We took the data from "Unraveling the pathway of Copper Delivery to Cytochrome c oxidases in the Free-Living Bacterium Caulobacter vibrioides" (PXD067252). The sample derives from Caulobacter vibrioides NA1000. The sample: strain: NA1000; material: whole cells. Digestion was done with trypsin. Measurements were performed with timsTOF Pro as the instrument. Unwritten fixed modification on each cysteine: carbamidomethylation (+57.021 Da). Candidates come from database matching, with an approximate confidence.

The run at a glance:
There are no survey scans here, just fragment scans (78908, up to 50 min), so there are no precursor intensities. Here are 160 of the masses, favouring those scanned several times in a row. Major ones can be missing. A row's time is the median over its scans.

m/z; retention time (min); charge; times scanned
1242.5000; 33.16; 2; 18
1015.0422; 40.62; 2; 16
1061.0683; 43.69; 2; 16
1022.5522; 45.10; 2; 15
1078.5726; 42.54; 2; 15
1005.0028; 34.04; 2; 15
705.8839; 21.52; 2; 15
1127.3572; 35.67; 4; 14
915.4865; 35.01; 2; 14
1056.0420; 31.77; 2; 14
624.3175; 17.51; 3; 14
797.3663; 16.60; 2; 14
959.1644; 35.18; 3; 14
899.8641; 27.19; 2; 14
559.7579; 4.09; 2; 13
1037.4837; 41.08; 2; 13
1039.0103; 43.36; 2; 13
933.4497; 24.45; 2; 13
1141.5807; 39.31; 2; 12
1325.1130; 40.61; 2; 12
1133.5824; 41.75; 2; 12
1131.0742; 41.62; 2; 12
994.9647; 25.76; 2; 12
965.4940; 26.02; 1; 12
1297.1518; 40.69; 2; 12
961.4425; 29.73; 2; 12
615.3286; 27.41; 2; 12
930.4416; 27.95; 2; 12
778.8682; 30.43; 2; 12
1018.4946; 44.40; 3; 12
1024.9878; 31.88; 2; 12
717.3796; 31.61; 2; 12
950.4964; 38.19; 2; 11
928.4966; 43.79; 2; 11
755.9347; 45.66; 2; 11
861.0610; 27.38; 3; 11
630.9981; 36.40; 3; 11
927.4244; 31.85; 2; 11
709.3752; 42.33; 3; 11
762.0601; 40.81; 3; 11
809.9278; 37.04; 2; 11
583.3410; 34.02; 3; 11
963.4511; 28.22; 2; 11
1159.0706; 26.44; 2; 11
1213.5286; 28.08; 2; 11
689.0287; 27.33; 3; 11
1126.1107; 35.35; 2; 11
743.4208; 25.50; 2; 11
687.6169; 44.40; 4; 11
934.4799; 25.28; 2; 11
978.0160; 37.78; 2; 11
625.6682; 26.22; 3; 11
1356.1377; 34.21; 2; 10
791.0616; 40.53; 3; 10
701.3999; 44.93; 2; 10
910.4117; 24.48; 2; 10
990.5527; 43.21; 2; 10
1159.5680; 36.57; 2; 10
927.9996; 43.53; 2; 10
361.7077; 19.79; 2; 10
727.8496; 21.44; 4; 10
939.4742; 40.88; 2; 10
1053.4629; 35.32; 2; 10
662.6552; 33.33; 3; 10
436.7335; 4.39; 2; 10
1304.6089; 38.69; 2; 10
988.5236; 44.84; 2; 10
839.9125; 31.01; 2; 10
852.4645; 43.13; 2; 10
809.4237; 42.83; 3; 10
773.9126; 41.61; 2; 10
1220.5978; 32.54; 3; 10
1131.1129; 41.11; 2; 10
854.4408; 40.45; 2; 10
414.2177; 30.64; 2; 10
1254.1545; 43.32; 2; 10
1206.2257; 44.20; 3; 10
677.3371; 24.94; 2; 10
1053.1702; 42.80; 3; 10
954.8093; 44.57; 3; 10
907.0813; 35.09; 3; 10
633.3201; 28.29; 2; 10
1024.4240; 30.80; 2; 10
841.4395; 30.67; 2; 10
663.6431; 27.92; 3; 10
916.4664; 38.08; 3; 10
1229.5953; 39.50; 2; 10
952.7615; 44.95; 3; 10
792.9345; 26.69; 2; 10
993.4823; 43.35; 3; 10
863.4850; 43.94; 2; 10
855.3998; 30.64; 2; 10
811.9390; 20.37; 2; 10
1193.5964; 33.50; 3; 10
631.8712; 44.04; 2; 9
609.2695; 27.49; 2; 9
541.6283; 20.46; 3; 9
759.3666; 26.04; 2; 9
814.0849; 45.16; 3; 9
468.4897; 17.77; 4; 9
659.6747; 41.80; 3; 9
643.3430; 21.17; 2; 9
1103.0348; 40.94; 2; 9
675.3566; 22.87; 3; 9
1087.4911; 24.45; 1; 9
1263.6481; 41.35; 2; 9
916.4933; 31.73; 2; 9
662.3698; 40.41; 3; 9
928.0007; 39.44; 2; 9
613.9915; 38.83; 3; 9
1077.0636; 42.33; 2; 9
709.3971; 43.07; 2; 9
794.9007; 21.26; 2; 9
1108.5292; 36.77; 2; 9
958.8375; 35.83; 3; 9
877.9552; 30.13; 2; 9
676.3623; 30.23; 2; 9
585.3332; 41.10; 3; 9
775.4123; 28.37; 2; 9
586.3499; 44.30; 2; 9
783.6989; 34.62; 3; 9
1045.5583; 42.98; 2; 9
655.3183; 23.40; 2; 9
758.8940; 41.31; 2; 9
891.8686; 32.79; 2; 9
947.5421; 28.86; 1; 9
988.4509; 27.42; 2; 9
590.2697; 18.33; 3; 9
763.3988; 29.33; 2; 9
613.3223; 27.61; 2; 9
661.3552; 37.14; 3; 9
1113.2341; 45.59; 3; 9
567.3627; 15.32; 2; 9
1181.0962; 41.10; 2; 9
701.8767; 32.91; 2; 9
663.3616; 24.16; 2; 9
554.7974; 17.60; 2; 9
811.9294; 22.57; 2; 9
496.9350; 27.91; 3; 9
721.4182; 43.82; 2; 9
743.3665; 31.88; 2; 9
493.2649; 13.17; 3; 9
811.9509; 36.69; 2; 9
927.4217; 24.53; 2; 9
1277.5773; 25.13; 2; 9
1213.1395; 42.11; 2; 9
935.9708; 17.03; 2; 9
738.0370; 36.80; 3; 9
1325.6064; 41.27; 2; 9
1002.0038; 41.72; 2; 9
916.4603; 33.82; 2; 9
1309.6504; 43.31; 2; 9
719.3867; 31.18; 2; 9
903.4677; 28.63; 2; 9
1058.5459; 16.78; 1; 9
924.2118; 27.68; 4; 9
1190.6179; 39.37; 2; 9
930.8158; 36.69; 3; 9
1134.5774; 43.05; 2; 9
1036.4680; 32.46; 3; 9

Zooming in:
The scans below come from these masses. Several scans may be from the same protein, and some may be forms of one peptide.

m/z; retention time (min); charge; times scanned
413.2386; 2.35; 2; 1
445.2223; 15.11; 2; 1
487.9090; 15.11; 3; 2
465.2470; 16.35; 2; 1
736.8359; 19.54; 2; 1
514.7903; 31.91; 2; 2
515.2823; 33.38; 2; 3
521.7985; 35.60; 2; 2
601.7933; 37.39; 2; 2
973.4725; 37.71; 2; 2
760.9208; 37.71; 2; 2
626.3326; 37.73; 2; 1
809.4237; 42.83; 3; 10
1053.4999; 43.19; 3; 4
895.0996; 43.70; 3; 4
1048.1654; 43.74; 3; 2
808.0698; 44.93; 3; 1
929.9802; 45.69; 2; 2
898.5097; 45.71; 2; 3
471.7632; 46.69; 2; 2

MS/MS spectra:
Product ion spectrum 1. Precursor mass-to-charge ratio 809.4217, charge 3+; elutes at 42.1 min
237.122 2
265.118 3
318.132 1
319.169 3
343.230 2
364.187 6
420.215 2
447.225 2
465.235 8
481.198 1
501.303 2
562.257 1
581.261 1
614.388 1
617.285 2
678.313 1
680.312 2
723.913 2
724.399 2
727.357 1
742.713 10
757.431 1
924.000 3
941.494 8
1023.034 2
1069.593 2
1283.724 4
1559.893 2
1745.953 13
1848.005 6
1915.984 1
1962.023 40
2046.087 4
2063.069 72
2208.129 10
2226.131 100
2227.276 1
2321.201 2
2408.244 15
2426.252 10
Assignments:
mz,ion
2226.131,y19
2063.069,y18
1962.023,y17
1745.953,y15
2208.129,y19-H2O
2426.252,prec
742.713,y19 3+
465.235,b4
941.494,y9
364.187,b3
1283.724,y12
924.000,y16 2+
265.118,internal YT
1023.034,y18-H2O 2+
1069.593,y10
343.230,y3
501.303,y5
2321.201,y20-H2O
237.122,internal YT-CO
447.225,b4-H2O
562.257,b5-H2O
614.388,y6
318.132,internal TN[Deamidated]T
Candidate peptides:
1. SLYTN[Deamidated]TWLYTIKPDDISAPVK - 95%

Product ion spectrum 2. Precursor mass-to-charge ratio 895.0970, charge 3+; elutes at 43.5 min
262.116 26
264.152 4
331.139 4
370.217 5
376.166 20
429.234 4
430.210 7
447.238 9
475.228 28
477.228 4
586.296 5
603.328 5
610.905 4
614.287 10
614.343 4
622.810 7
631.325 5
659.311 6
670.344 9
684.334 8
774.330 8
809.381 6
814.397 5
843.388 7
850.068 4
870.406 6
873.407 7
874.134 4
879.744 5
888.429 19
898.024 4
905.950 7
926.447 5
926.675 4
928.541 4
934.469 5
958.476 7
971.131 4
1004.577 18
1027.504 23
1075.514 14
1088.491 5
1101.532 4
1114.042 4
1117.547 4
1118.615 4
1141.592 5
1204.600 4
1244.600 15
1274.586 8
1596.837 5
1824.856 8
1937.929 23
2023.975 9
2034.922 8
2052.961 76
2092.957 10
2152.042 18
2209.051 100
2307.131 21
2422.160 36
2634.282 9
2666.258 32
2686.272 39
Assignments:
mz,ion
2209.051,y20
2052.961,y18
2422.160,b22
475.228,b4
262.116,b2
1937.929,y17
376.166,b3
2152.042,y19
614.287,b6-NH3
447.238,a4
2034.922,y18-H2O
774.330,y7
1824.856,y16
873.407,y8
905.950,b16 2+
659.311,y6
603.328,a6
631.325,b6
Candidate peptides:
1. FNNVGVN[Deamidated]LVWSHLDDVVDDNPASR - 80%

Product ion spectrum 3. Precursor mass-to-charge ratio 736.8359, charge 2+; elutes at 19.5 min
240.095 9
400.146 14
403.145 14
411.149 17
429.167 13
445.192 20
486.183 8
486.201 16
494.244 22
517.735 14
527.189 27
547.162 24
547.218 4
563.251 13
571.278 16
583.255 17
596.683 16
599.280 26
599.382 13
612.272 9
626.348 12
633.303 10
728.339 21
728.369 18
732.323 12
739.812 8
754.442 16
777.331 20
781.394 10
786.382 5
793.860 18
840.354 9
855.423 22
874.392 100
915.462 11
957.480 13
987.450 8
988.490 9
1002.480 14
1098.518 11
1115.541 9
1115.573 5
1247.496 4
Assignments:
mz,ion
874.392,y8
599.280,b5
494.244,y9 2+
777.331,y7
486.201,b4
403.145,internal Q[Deamidated]DSA
429.167,internal PQ[Deamidated]DS
1098.518,y10-NH3
1115.541,y10
Candidate peptides:
1. NNEQLPQ[Deamidated]DSAEAR - 60%

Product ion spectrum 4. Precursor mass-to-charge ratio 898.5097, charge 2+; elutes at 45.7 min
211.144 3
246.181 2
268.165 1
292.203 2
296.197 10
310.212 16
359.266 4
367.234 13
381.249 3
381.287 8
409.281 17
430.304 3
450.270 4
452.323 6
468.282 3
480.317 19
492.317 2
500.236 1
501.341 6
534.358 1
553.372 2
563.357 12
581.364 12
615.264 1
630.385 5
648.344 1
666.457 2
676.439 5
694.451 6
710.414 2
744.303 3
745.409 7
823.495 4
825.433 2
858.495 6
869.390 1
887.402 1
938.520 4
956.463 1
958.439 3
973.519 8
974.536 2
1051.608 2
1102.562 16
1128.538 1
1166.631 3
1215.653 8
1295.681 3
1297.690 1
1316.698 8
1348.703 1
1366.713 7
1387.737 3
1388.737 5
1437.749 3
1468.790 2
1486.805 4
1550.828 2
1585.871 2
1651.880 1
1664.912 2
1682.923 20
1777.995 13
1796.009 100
Assignments:
mz,ion
1796.009,prec
1682.923,y16
480.317,b5
409.281,b4
310.212,b3
1102.562,y10
367.234,internal PVVA
563.357,b6-H2O
581.364,b6
296.197,internal PVV
1316.698,y12
1215.653,y11
381.287,a4
973.519,y9
1366.713,b13
745.409,y7
694.451,b7
452.323,a5
858.495,y8
501.341,y5
630.385,y6
1388.737,y13 13C
676.439,b7-H2O
938.520,b9
1486.805,y14
359.266,y3
823.495,b8
1166.631,b11
1387.737,y13
211.144,b2
468.282,internal PVVAT
1437.749,b14
430.304,y4
1295.681,b12
1664.912,y16-H2O
246.181,y2
1051.608,b10
292.203,b3-H2O
1550.828,b15
553.372,a6
666.457,a7
1468.790,y14-H2O
1585.871,y15
1348.703,b13-H2O
Candidate peptides:
1. LPVVATLEDLDEAALVK - 99%

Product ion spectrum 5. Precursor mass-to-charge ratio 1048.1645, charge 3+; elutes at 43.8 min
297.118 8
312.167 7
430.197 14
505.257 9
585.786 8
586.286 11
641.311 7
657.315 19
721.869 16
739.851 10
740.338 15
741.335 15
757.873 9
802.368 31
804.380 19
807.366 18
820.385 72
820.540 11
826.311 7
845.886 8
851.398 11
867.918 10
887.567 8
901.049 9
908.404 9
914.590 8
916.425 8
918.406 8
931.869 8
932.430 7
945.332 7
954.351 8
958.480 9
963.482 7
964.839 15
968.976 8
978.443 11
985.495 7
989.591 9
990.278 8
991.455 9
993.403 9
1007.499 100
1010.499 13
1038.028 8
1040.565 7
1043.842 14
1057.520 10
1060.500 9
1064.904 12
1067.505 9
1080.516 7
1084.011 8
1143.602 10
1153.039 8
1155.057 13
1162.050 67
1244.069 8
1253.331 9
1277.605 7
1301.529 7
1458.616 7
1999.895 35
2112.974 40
Assignments:
mz,ion
1007.499,y9
820.385,b7
1162.050,y23 2+
2112.974,y21
1999.895,y20
802.368,b7-H2O
657.315,b6
807.366,y15 2+
740.338,y6
430.197,internal TQEA
586.286,b5
1143.602,b10
991.455,y20-H2O 2+
1153.039,y23-H2O 2+
585.786,y10 2+
Candidate peptides:
1. NLTQEAYPILGGNASPSN[Deamidated]SGYPAVYDVMGR - 85%

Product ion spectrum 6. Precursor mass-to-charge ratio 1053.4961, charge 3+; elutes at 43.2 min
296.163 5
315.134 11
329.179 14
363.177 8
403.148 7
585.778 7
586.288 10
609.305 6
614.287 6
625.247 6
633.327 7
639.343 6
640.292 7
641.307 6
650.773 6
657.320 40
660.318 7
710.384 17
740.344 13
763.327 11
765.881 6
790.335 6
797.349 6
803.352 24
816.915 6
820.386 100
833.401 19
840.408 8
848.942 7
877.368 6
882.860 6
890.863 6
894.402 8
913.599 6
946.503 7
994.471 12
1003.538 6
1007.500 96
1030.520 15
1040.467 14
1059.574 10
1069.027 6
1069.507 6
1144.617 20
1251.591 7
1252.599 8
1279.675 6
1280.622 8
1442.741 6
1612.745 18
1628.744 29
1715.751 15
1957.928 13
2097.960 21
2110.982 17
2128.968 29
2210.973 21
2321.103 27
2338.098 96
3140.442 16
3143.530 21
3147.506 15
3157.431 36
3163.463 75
Assignments:
mz,ion
820.386,b7
657.320,b6
2128.968,y21
1628.744,y15
2321.103,y23-H2O
803.352,b7-NH3
2110.982,y21-H2O
1030.520,b9
1715.751,y16
329.179,b3
586.288,b5
1251.591,y24 2+
640.292,b6-NH3
Candidate peptides:
1. NLTQEAYPILGGN[Deamidated]ASPSNSGYPAVYDVM[Oxidation]GR - 35%

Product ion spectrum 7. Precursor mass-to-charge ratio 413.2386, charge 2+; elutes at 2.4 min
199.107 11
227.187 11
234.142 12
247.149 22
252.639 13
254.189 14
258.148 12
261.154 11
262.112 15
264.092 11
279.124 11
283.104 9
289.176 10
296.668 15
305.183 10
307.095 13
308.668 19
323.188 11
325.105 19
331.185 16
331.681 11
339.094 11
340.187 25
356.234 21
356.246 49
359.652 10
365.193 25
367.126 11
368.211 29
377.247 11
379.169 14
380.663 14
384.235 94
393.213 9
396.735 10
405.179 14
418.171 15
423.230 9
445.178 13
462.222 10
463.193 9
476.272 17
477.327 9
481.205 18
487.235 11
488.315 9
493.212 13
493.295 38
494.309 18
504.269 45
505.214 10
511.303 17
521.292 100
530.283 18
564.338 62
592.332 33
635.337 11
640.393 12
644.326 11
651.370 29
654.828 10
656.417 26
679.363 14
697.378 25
Assignments:
mz,ion
521.292,b4
384.235,b3
564.338,a5
356.246,a3
504.269,b4-NH3
592.332,b5
651.370,y6-H2O
340.187,b6 2+
365.193,internal LNH
331.185,b6-H2O 2+
296.668,b5 2+
679.363,b6
252.639,b4-NH3 2+
234.142,y2
261.154,b4 2+
305.183,y3
Candidate peptides:
1. RLNHASK - 70%

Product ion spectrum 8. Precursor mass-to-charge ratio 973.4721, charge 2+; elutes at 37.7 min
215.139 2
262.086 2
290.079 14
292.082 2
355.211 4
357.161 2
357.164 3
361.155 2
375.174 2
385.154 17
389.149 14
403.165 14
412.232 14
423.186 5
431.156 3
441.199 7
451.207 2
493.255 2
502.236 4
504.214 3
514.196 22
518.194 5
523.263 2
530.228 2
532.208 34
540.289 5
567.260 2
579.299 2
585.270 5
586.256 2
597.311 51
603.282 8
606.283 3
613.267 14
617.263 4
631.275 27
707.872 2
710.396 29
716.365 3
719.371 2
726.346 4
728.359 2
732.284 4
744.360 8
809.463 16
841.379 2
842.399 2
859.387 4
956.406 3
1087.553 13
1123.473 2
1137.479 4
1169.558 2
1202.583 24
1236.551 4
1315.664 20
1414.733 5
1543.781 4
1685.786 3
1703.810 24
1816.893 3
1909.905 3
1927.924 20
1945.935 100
Assignments:
mz,ion
1945.935,prec
597.311,y6
532.208,b4
710.396,y7
631.275,b5
1703.810,y15
1202.583,y11
514.196,b4-H2O
1315.664,y12
385.154,b3-H2O
809.463,y8
403.165,b3
412.232,y4
389.149,internal CEV
290.079,internal CE
613.267,b5-H2O
1087.553,y10
603.282,a5
744.360,b6
540.289,y5
1414.733,y13
726.346,b6-H2O
1137.479,b9
502.236,internal ICEV
355.211,y3
859.387,b7
1543.781,y14
1236.551,b10
956.406,b8-H2O
716.365,a6
1685.786,y15-H2O
1816.893,y16
504.214,a4
262.086,internal CE-CO
523.263,y5-NH3
707.872,y13 2+
841.379,b7-H2O
375.174,a3
215.139,a2
Candidate peptides:
1. EICEVLDDYVIGQGHAK - 99%

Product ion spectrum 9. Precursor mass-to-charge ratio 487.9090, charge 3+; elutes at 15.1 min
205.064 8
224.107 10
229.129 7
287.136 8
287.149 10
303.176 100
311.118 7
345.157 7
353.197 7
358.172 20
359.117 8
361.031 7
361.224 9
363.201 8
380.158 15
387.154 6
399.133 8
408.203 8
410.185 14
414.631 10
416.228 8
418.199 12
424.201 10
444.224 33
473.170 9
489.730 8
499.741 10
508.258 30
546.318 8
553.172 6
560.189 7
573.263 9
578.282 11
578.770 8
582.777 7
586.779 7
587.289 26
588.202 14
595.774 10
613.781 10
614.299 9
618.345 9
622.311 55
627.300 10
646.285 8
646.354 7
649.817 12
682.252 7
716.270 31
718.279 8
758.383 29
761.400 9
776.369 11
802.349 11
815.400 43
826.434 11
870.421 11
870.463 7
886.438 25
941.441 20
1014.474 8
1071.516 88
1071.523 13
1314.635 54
Assignments:
mz,ion
303.176,y2
1071.516,y10
622.311,y12 2+
1314.635,y13
815.400,y7
758.383,y6
886.438,y8
358.172,internal ATGQ
418.199,y3
613.781,y12-NH3 2+
359.117,internal DDQ
408.203,y7 2+
287.136,internal TGQ
586.779,y11 2+
Candidate peptides:
1. FAATGQAGPKDDQR - 99%

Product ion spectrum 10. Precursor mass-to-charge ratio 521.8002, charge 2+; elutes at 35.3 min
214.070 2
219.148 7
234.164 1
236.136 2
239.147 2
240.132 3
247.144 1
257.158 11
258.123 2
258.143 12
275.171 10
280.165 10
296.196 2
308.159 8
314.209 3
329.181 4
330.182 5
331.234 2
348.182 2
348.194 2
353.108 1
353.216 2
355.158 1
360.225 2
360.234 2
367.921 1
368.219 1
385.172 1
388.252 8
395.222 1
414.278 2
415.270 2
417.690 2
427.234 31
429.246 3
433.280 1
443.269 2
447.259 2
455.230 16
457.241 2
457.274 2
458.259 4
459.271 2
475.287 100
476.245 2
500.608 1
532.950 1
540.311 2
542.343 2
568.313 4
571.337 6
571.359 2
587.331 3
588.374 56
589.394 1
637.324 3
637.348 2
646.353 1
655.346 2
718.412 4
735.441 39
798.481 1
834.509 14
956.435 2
Assignments:
mz,ion
475.287,y4
588.374,y5
735.441,y6
427.234,a4
455.230,b4
834.509,y7
258.143,y2-NH3
257.158,y2-H2O
275.171,y2
280.165,a3
388.252,y3
308.159,b3
219.148,internal VF-CO
330.182,internal FIS-H2O
329.181,internal SIQ
458.259,y4-NH3
718.412,y6-NH3
568.313,b5
314.209,internal ISI
296.196,internal ISI-H2O
447.259,internal VFIS
360.225,internal VFI
655.346,b6
348.194,internal FIS
457.274,y4-H2O
247.144,internal VF
368.219,y6 2+
Candidate peptides:
1. [Glu->pyro-Glu]-EPVFISIQK - 75%

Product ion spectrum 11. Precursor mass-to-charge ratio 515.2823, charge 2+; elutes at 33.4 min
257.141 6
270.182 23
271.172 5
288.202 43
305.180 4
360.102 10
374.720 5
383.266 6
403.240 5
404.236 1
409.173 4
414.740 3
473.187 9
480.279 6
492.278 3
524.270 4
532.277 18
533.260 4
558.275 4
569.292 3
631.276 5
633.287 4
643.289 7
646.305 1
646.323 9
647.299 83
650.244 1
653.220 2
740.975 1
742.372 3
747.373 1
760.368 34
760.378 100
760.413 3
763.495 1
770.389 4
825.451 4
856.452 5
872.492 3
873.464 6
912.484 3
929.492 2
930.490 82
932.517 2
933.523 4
Assignments:
mz,ion
760.378,y6
647.299,y5
930.490,y8
288.202,y2
270.182,b3
532.277,y4
360.102,internal N[Deamidated]ED
473.187,internal IN[Deamidated]ED
480.279,b5-H2O
873.464,y7
383.266,b4
271.172,y2-NH3
856.452,y7-NH3
742.372,b7
912.484,y8-H2O
Candidate peptides:
1. VGLIN[Deamidated]EDIR - 98%

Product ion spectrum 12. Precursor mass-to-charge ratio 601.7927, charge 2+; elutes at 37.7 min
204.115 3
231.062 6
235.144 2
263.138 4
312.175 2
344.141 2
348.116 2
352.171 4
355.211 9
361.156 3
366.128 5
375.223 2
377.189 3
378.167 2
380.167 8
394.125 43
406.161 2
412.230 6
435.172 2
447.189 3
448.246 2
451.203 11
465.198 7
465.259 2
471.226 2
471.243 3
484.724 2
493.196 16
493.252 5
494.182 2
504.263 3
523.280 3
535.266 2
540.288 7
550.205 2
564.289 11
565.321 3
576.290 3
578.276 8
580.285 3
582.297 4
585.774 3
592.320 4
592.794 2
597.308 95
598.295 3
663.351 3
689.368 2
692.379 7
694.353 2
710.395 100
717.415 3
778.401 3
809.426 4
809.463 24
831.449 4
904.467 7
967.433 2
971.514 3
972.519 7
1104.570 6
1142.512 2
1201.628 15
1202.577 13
Against scan 8, the neutral mass is about 743.36 Da lighter. Shared peaks include that scan's y3, y4, y5, y6, y7 and y8. Shifted by that mass: scan 8's b9 to 394.125 (b3 here), b10 to 493.196 (b4 here).
Assignments:
mz,ion
710.395,y7
597.308,y6
394.125,b3
809.463,y8
493.196,b4
1202.577,prec
355.211,y3
380.167,internal GQGH
540.288,y5
972.519,y9
465.198,a4
412.230,y4
231.062,b2
366.128,a3
263.138,internal YV
580.285,y6-NH3
592.794,prec-H2O 2+
378.167,internal DYV
535.266,y10-H2O 2+
235.144,internal YV-CO
967.433,b9-H2O
Candidate peptides:
1. DDYVIGQGHAK - 99%

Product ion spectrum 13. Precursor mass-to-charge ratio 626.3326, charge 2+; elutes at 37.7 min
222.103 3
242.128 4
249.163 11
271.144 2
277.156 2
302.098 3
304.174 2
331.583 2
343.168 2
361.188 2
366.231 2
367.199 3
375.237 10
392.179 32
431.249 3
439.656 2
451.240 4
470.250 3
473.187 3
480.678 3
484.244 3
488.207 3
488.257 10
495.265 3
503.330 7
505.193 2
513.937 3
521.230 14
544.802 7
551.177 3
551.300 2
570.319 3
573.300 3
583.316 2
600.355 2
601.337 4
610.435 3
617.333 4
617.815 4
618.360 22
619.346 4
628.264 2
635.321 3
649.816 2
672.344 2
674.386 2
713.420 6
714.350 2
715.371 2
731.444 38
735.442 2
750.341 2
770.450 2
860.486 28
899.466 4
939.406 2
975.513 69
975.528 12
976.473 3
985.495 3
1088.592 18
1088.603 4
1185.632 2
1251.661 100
Assignments:
mz,ion
1251.661,prec
975.513,y8
731.444,y6
392.179,b3
860.486,y7
618.360,y5
1088.592,y9
521.230,b4
249.163,a2
375.237,y3
488.257,y8 2+
503.330,y4
544.802,y9 2+
617.815,prec-NH3 2+
617.333,prec-H2O 2+
601.337,y5-NH3
473.187,internal DEID
600.355,y5-H2O
277.156,b2
366.231,y6 2+
Candidate peptides:
1. YIDEIDKISR - 99%

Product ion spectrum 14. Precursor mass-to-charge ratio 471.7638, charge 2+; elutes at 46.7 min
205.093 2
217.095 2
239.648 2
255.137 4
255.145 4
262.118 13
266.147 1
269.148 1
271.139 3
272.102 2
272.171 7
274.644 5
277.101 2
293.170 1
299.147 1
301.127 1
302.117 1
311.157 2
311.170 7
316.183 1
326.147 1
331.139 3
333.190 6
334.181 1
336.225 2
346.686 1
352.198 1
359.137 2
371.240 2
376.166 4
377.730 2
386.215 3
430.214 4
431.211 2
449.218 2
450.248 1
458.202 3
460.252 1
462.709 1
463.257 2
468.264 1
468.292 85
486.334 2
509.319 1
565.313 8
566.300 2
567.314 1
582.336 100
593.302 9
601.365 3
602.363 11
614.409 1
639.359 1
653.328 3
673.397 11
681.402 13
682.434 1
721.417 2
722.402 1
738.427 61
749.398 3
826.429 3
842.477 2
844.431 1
Assignments:
mz,ion
582.336,y5
468.292,y4
738.427,y7
681.402,y6
262.118,b3
565.313,y5-NH3
272.171,y2
311.170,internal VNP
255.145,y2-NH3
271.139,internal GVN
458.202,b5-NH3
371.240,y3
Candidate peptides:
1. GFGVNPVPR - 99%

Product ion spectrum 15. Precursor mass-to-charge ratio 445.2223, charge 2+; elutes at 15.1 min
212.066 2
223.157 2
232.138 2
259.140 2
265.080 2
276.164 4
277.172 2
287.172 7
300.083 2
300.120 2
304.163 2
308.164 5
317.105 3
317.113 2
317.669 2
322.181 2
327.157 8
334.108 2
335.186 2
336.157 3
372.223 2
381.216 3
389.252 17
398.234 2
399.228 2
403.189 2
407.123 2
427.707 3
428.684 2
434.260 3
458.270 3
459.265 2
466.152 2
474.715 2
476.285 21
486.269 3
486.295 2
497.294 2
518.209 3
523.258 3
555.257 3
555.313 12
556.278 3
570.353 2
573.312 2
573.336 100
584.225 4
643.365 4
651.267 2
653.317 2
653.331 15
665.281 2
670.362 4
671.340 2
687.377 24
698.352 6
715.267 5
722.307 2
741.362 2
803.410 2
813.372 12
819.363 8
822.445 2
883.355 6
Assignments:
mz,ion
573.336,y5
687.377,y6
476.285,y4
389.252,y3
287.172,y5 2+
276.164,y2
670.362,y6-NH3
458.270,y4-H2O
459.265,y4-NH3
259.140,y2-NH3
335.186,y6-H2O 2+
372.223,y3-NH3
399.228,internal PSIT
300.083,b3-NH3
317.113,b3
Candidate peptides:
1. SDNPSITR - 99%

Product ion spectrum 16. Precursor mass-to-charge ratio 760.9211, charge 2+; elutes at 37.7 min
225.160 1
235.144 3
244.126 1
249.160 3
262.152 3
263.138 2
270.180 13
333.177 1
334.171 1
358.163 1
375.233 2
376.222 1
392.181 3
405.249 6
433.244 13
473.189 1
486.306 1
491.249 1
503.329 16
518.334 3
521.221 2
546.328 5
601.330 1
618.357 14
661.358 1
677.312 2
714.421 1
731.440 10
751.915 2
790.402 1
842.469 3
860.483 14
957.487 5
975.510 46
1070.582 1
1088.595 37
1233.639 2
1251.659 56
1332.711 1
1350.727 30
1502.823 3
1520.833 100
Against scan 13, this peptide measures about 269.18 Da heavier. Recurring here: that scan's y3, y4, y5, y6, y7, y8 and y9. Moved by the same mass: that scan's b2 to 546.328 (b5 here), b3 to 661.358 (b6 here), b4 to 790.402 (b7 here).
Assignments:
mz,ion
1520.833,prec
1251.659,y10
975.510,y8
1088.595,y9
1350.727,y11
503.329,y4
860.483,y7
618.357,y5
433.244,b4
270.180,b3
731.440,y6
405.249,a4
546.328,b5
842.469,y7-H2O
392.181,internal YID
518.334,a5
235.144,internal VY-CO
262.152,y2
263.138,internal VY
375.233,y3
521.221,internal YIDE
1233.639,y10-H2O
751.915,prec-H2O 2+
491.249,internal VYID
473.189,internal DEID
661.358,b6
358.163,internal IDE
714.421,y6-NH3
790.402,b7
601.330,y5-NH3
376.222,internal IVY
1332.711,y11-H2O
486.306,y4-NH3
1070.582,y9-H2O
Candidate peptides:
1. GIVYIDEIDKISR - 99%

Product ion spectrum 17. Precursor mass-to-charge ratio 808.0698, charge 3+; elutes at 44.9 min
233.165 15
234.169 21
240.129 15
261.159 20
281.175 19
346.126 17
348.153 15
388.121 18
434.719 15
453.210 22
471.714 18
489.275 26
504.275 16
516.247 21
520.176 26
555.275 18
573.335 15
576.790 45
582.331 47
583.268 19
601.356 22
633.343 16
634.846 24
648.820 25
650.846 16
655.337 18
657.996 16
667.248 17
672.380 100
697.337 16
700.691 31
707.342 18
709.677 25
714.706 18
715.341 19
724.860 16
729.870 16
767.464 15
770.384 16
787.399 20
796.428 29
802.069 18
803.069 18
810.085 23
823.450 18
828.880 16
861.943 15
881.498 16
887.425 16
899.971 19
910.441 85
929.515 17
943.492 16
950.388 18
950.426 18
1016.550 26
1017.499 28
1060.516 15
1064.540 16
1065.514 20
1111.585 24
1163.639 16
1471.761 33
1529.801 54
Assignments:
mz,ion
1529.801,y14
582.331,y5
1111.585,y10
261.159,b2
950.426,b8
802.069,prec-H2O 3+
881.498,y8
943.492,y17 2+
233.165,a2
Candidate peptides:
1. LFEM[Oxidation]ENIGLTFTEDALHQVAK - 90%

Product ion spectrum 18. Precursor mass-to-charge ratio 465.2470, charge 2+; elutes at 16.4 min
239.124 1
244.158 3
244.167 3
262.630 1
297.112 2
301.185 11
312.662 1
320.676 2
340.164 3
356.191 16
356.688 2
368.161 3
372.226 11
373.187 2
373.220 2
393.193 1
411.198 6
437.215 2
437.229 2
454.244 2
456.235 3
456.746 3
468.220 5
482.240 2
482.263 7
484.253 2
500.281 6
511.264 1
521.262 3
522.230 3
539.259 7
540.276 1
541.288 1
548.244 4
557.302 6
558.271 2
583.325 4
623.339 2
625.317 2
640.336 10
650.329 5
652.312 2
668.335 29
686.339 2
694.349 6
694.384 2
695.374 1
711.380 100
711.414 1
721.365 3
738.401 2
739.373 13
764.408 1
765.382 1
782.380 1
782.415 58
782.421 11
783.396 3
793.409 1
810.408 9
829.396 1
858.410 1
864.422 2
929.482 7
Assignments:
mz,ion
711.380,y8
782.415,y9
356.191,y8 2+
372.226,y4
301.185,y3
640.336,y7
929.482,prec
557.302,y6
500.281,y5
694.349,y8-NH3
244.167,y2
340.164,internal AT[Dehydrated]GQ
456.235,prec-H2O 2+
686.339,b8
373.187,b4
320.676,y7 2+
558.271,b6
765.382,b9-H2O
764.408,y9-H2O
540.276,y6-NH3
Candidate peptides:
1. FAAT[Dehydrated]GQAGPK - 90%

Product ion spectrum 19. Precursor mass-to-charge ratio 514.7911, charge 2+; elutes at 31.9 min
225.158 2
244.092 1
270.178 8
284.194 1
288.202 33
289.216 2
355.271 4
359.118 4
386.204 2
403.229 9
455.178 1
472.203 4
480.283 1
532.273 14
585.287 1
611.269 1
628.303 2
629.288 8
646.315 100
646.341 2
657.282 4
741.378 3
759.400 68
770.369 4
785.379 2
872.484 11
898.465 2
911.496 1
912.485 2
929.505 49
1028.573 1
Relative to scan 11, this peptide measures about 0.98 Da lighter. Shared peaks include scan 11's b3, y2 and y4. Shifted by that mass: scan 11's b7 to 741.378, y5 to 646.315, y6 to 759.400, y7 to 872.484, y8 to 929.505.
Assignments:
mz,ion
646.315,y5
759.400,y6
929.505,y8
288.202,y2
532.273,y4
872.484,y7
403.229,y3
629.288,y5-NH3
270.178,b3
359.118,internal NED
472.203,internal INED
741.378,b7
912.485,y8-NH3
628.303,y5-H2O
386.204,y3-NH3
244.092,internal NE
480.283,b5-NH3
911.496,y8-H2O
1028.573,prec
284.194,internal GLI
Candidate peptides:
1. VGLINEDIR - 99%

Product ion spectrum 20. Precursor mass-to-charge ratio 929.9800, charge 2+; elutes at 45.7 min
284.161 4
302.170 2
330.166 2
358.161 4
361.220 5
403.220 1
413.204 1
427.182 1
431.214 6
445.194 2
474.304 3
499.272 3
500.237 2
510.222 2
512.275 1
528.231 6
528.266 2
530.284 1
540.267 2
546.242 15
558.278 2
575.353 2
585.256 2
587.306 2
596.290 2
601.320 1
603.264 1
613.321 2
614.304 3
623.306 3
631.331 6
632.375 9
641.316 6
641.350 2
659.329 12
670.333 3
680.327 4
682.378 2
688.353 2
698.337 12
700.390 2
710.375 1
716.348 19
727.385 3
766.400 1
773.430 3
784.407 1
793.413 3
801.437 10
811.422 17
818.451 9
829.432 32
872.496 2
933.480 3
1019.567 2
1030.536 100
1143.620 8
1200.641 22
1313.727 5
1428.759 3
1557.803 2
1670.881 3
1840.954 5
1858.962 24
Assignments:
mz,ion
1030.536,y9
829.432,b8
1858.962,prec
1200.641,y11
716.348,b7
811.422,b8-H2O
546.242,b5
659.329,b6
698.337,b7-H2O
801.437,a8
632.375,y6
818.451,y7
1143.620,y10
431.214,b4
528.231,b5-H2O
641.316,b6-H2O
631.331,a6
361.220,y3
1313.727,y12
358.161,internal LED
284.161,b3-H2O
1670.881,y15
1428.759,y13
933.480,y8
474.304,y4
688.353,a7
445.194,internal SLED
330.166,internal SLE
575.353,y5
1557.803,y14
302.170,b3
413.204,b4-H2O
403.220,a4
Candidate peptides:
1. TSLEDLGLPDWGTLSVR - 99%

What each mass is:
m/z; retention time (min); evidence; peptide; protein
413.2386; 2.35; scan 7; RLNHASK (uncertain); clpX, if the peptide is right
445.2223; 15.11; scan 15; SDNPSITR; clpX
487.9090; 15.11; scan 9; FAATGQAGPKDDQR; ExbD-family protein (A0A0H3C4A4)
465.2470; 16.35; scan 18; FAAT[Dehydrated]GQAGPK; ExbD-family protein (A0A0H3C4A4)
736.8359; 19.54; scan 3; NNEQLPQ[Deamidated]DSAEAR (uncertain); CC_0027, if the peptide is right
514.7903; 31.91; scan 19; VGLINEDIR; ExbD-family protein (A0A0H3C4A4)
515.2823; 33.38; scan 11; VGLIN[Deamidated]EDIR; ExbD-family protein (A0A0H3C4A4)
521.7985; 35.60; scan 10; [Glu->pyro-Glu]-EPVFISIQK (uncertain); ExbD-family protein (A0A0H3C4A4), if the peptide is right
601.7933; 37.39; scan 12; DDYVIGQGHAK; clpX
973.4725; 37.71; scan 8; EICEVLDDYVIGQGHAK; clpX
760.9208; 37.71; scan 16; GIVYIDEIDKISR; clpX
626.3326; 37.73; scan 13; YIDEIDKISR; clpX
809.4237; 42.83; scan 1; SLYTN[Deamidated]TWLYTIKPDDISAPVK; TonB-dependent receptor (A0A0H3CBS1)
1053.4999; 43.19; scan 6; NLTQEAYPILGGN[Deamidated]ASPSNSGYPAVYDVM[Oxidation]GR (only a guess); TonB-dependent receptor (A0A0H3CBS1), if the peptide is right
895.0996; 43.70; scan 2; FNNVGVN[Deamidated]LVWSHLDDVVDDNPASR (uncertain); TonB-dependent receptor (A0A0H3CBS1), if the peptide is right
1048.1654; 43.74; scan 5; NLTQEAYPILGGNASPSN[Deamidated]SGYPAVYDVMGR; TonB-dependent receptor (A0A0H3CBS1)
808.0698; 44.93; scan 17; LFEM[Oxidation]ENIGLTFTEDALHQVAK; clpX
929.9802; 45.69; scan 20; TSLEDLGLPDWGTLSVR; TonB-dependent receptor (A0A0H3CBS1)
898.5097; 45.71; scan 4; LPVVATLEDLDEAALVK; clpX
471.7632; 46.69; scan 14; GFGVNPVPR; TonB-dependent receptor (A0A0H3CBS1)

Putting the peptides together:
- Scans 1, 5, 14 and 20: 4 peptides of TonB-dependent receptor (CCNA_02910, A0A0H3CBS1). These scans cover residues 818-855, 866-874 and 940-969 of its 979 residues. Scans 2 and 6 may belong here too.
- Scans 4, 8, 12, 13, 15, 16 and 17: 7 peptides of ATP-dependent Clp protease ATP-binding subunit ClpX (clpX, B8GX14). These scans cover residues 68-84, 178-190, 192-199, 305-321 and 337-357 of its 420 residues. Scan 7 may belong here too.
- Scans 9, 11, 18 and 19: 3 peptides of ExbD-family protein (CCNA_00324, A0A0H3C4A4). These scans cover residues 102-115 and 144-152 of its 152 residues. Scan 10 may belong here too.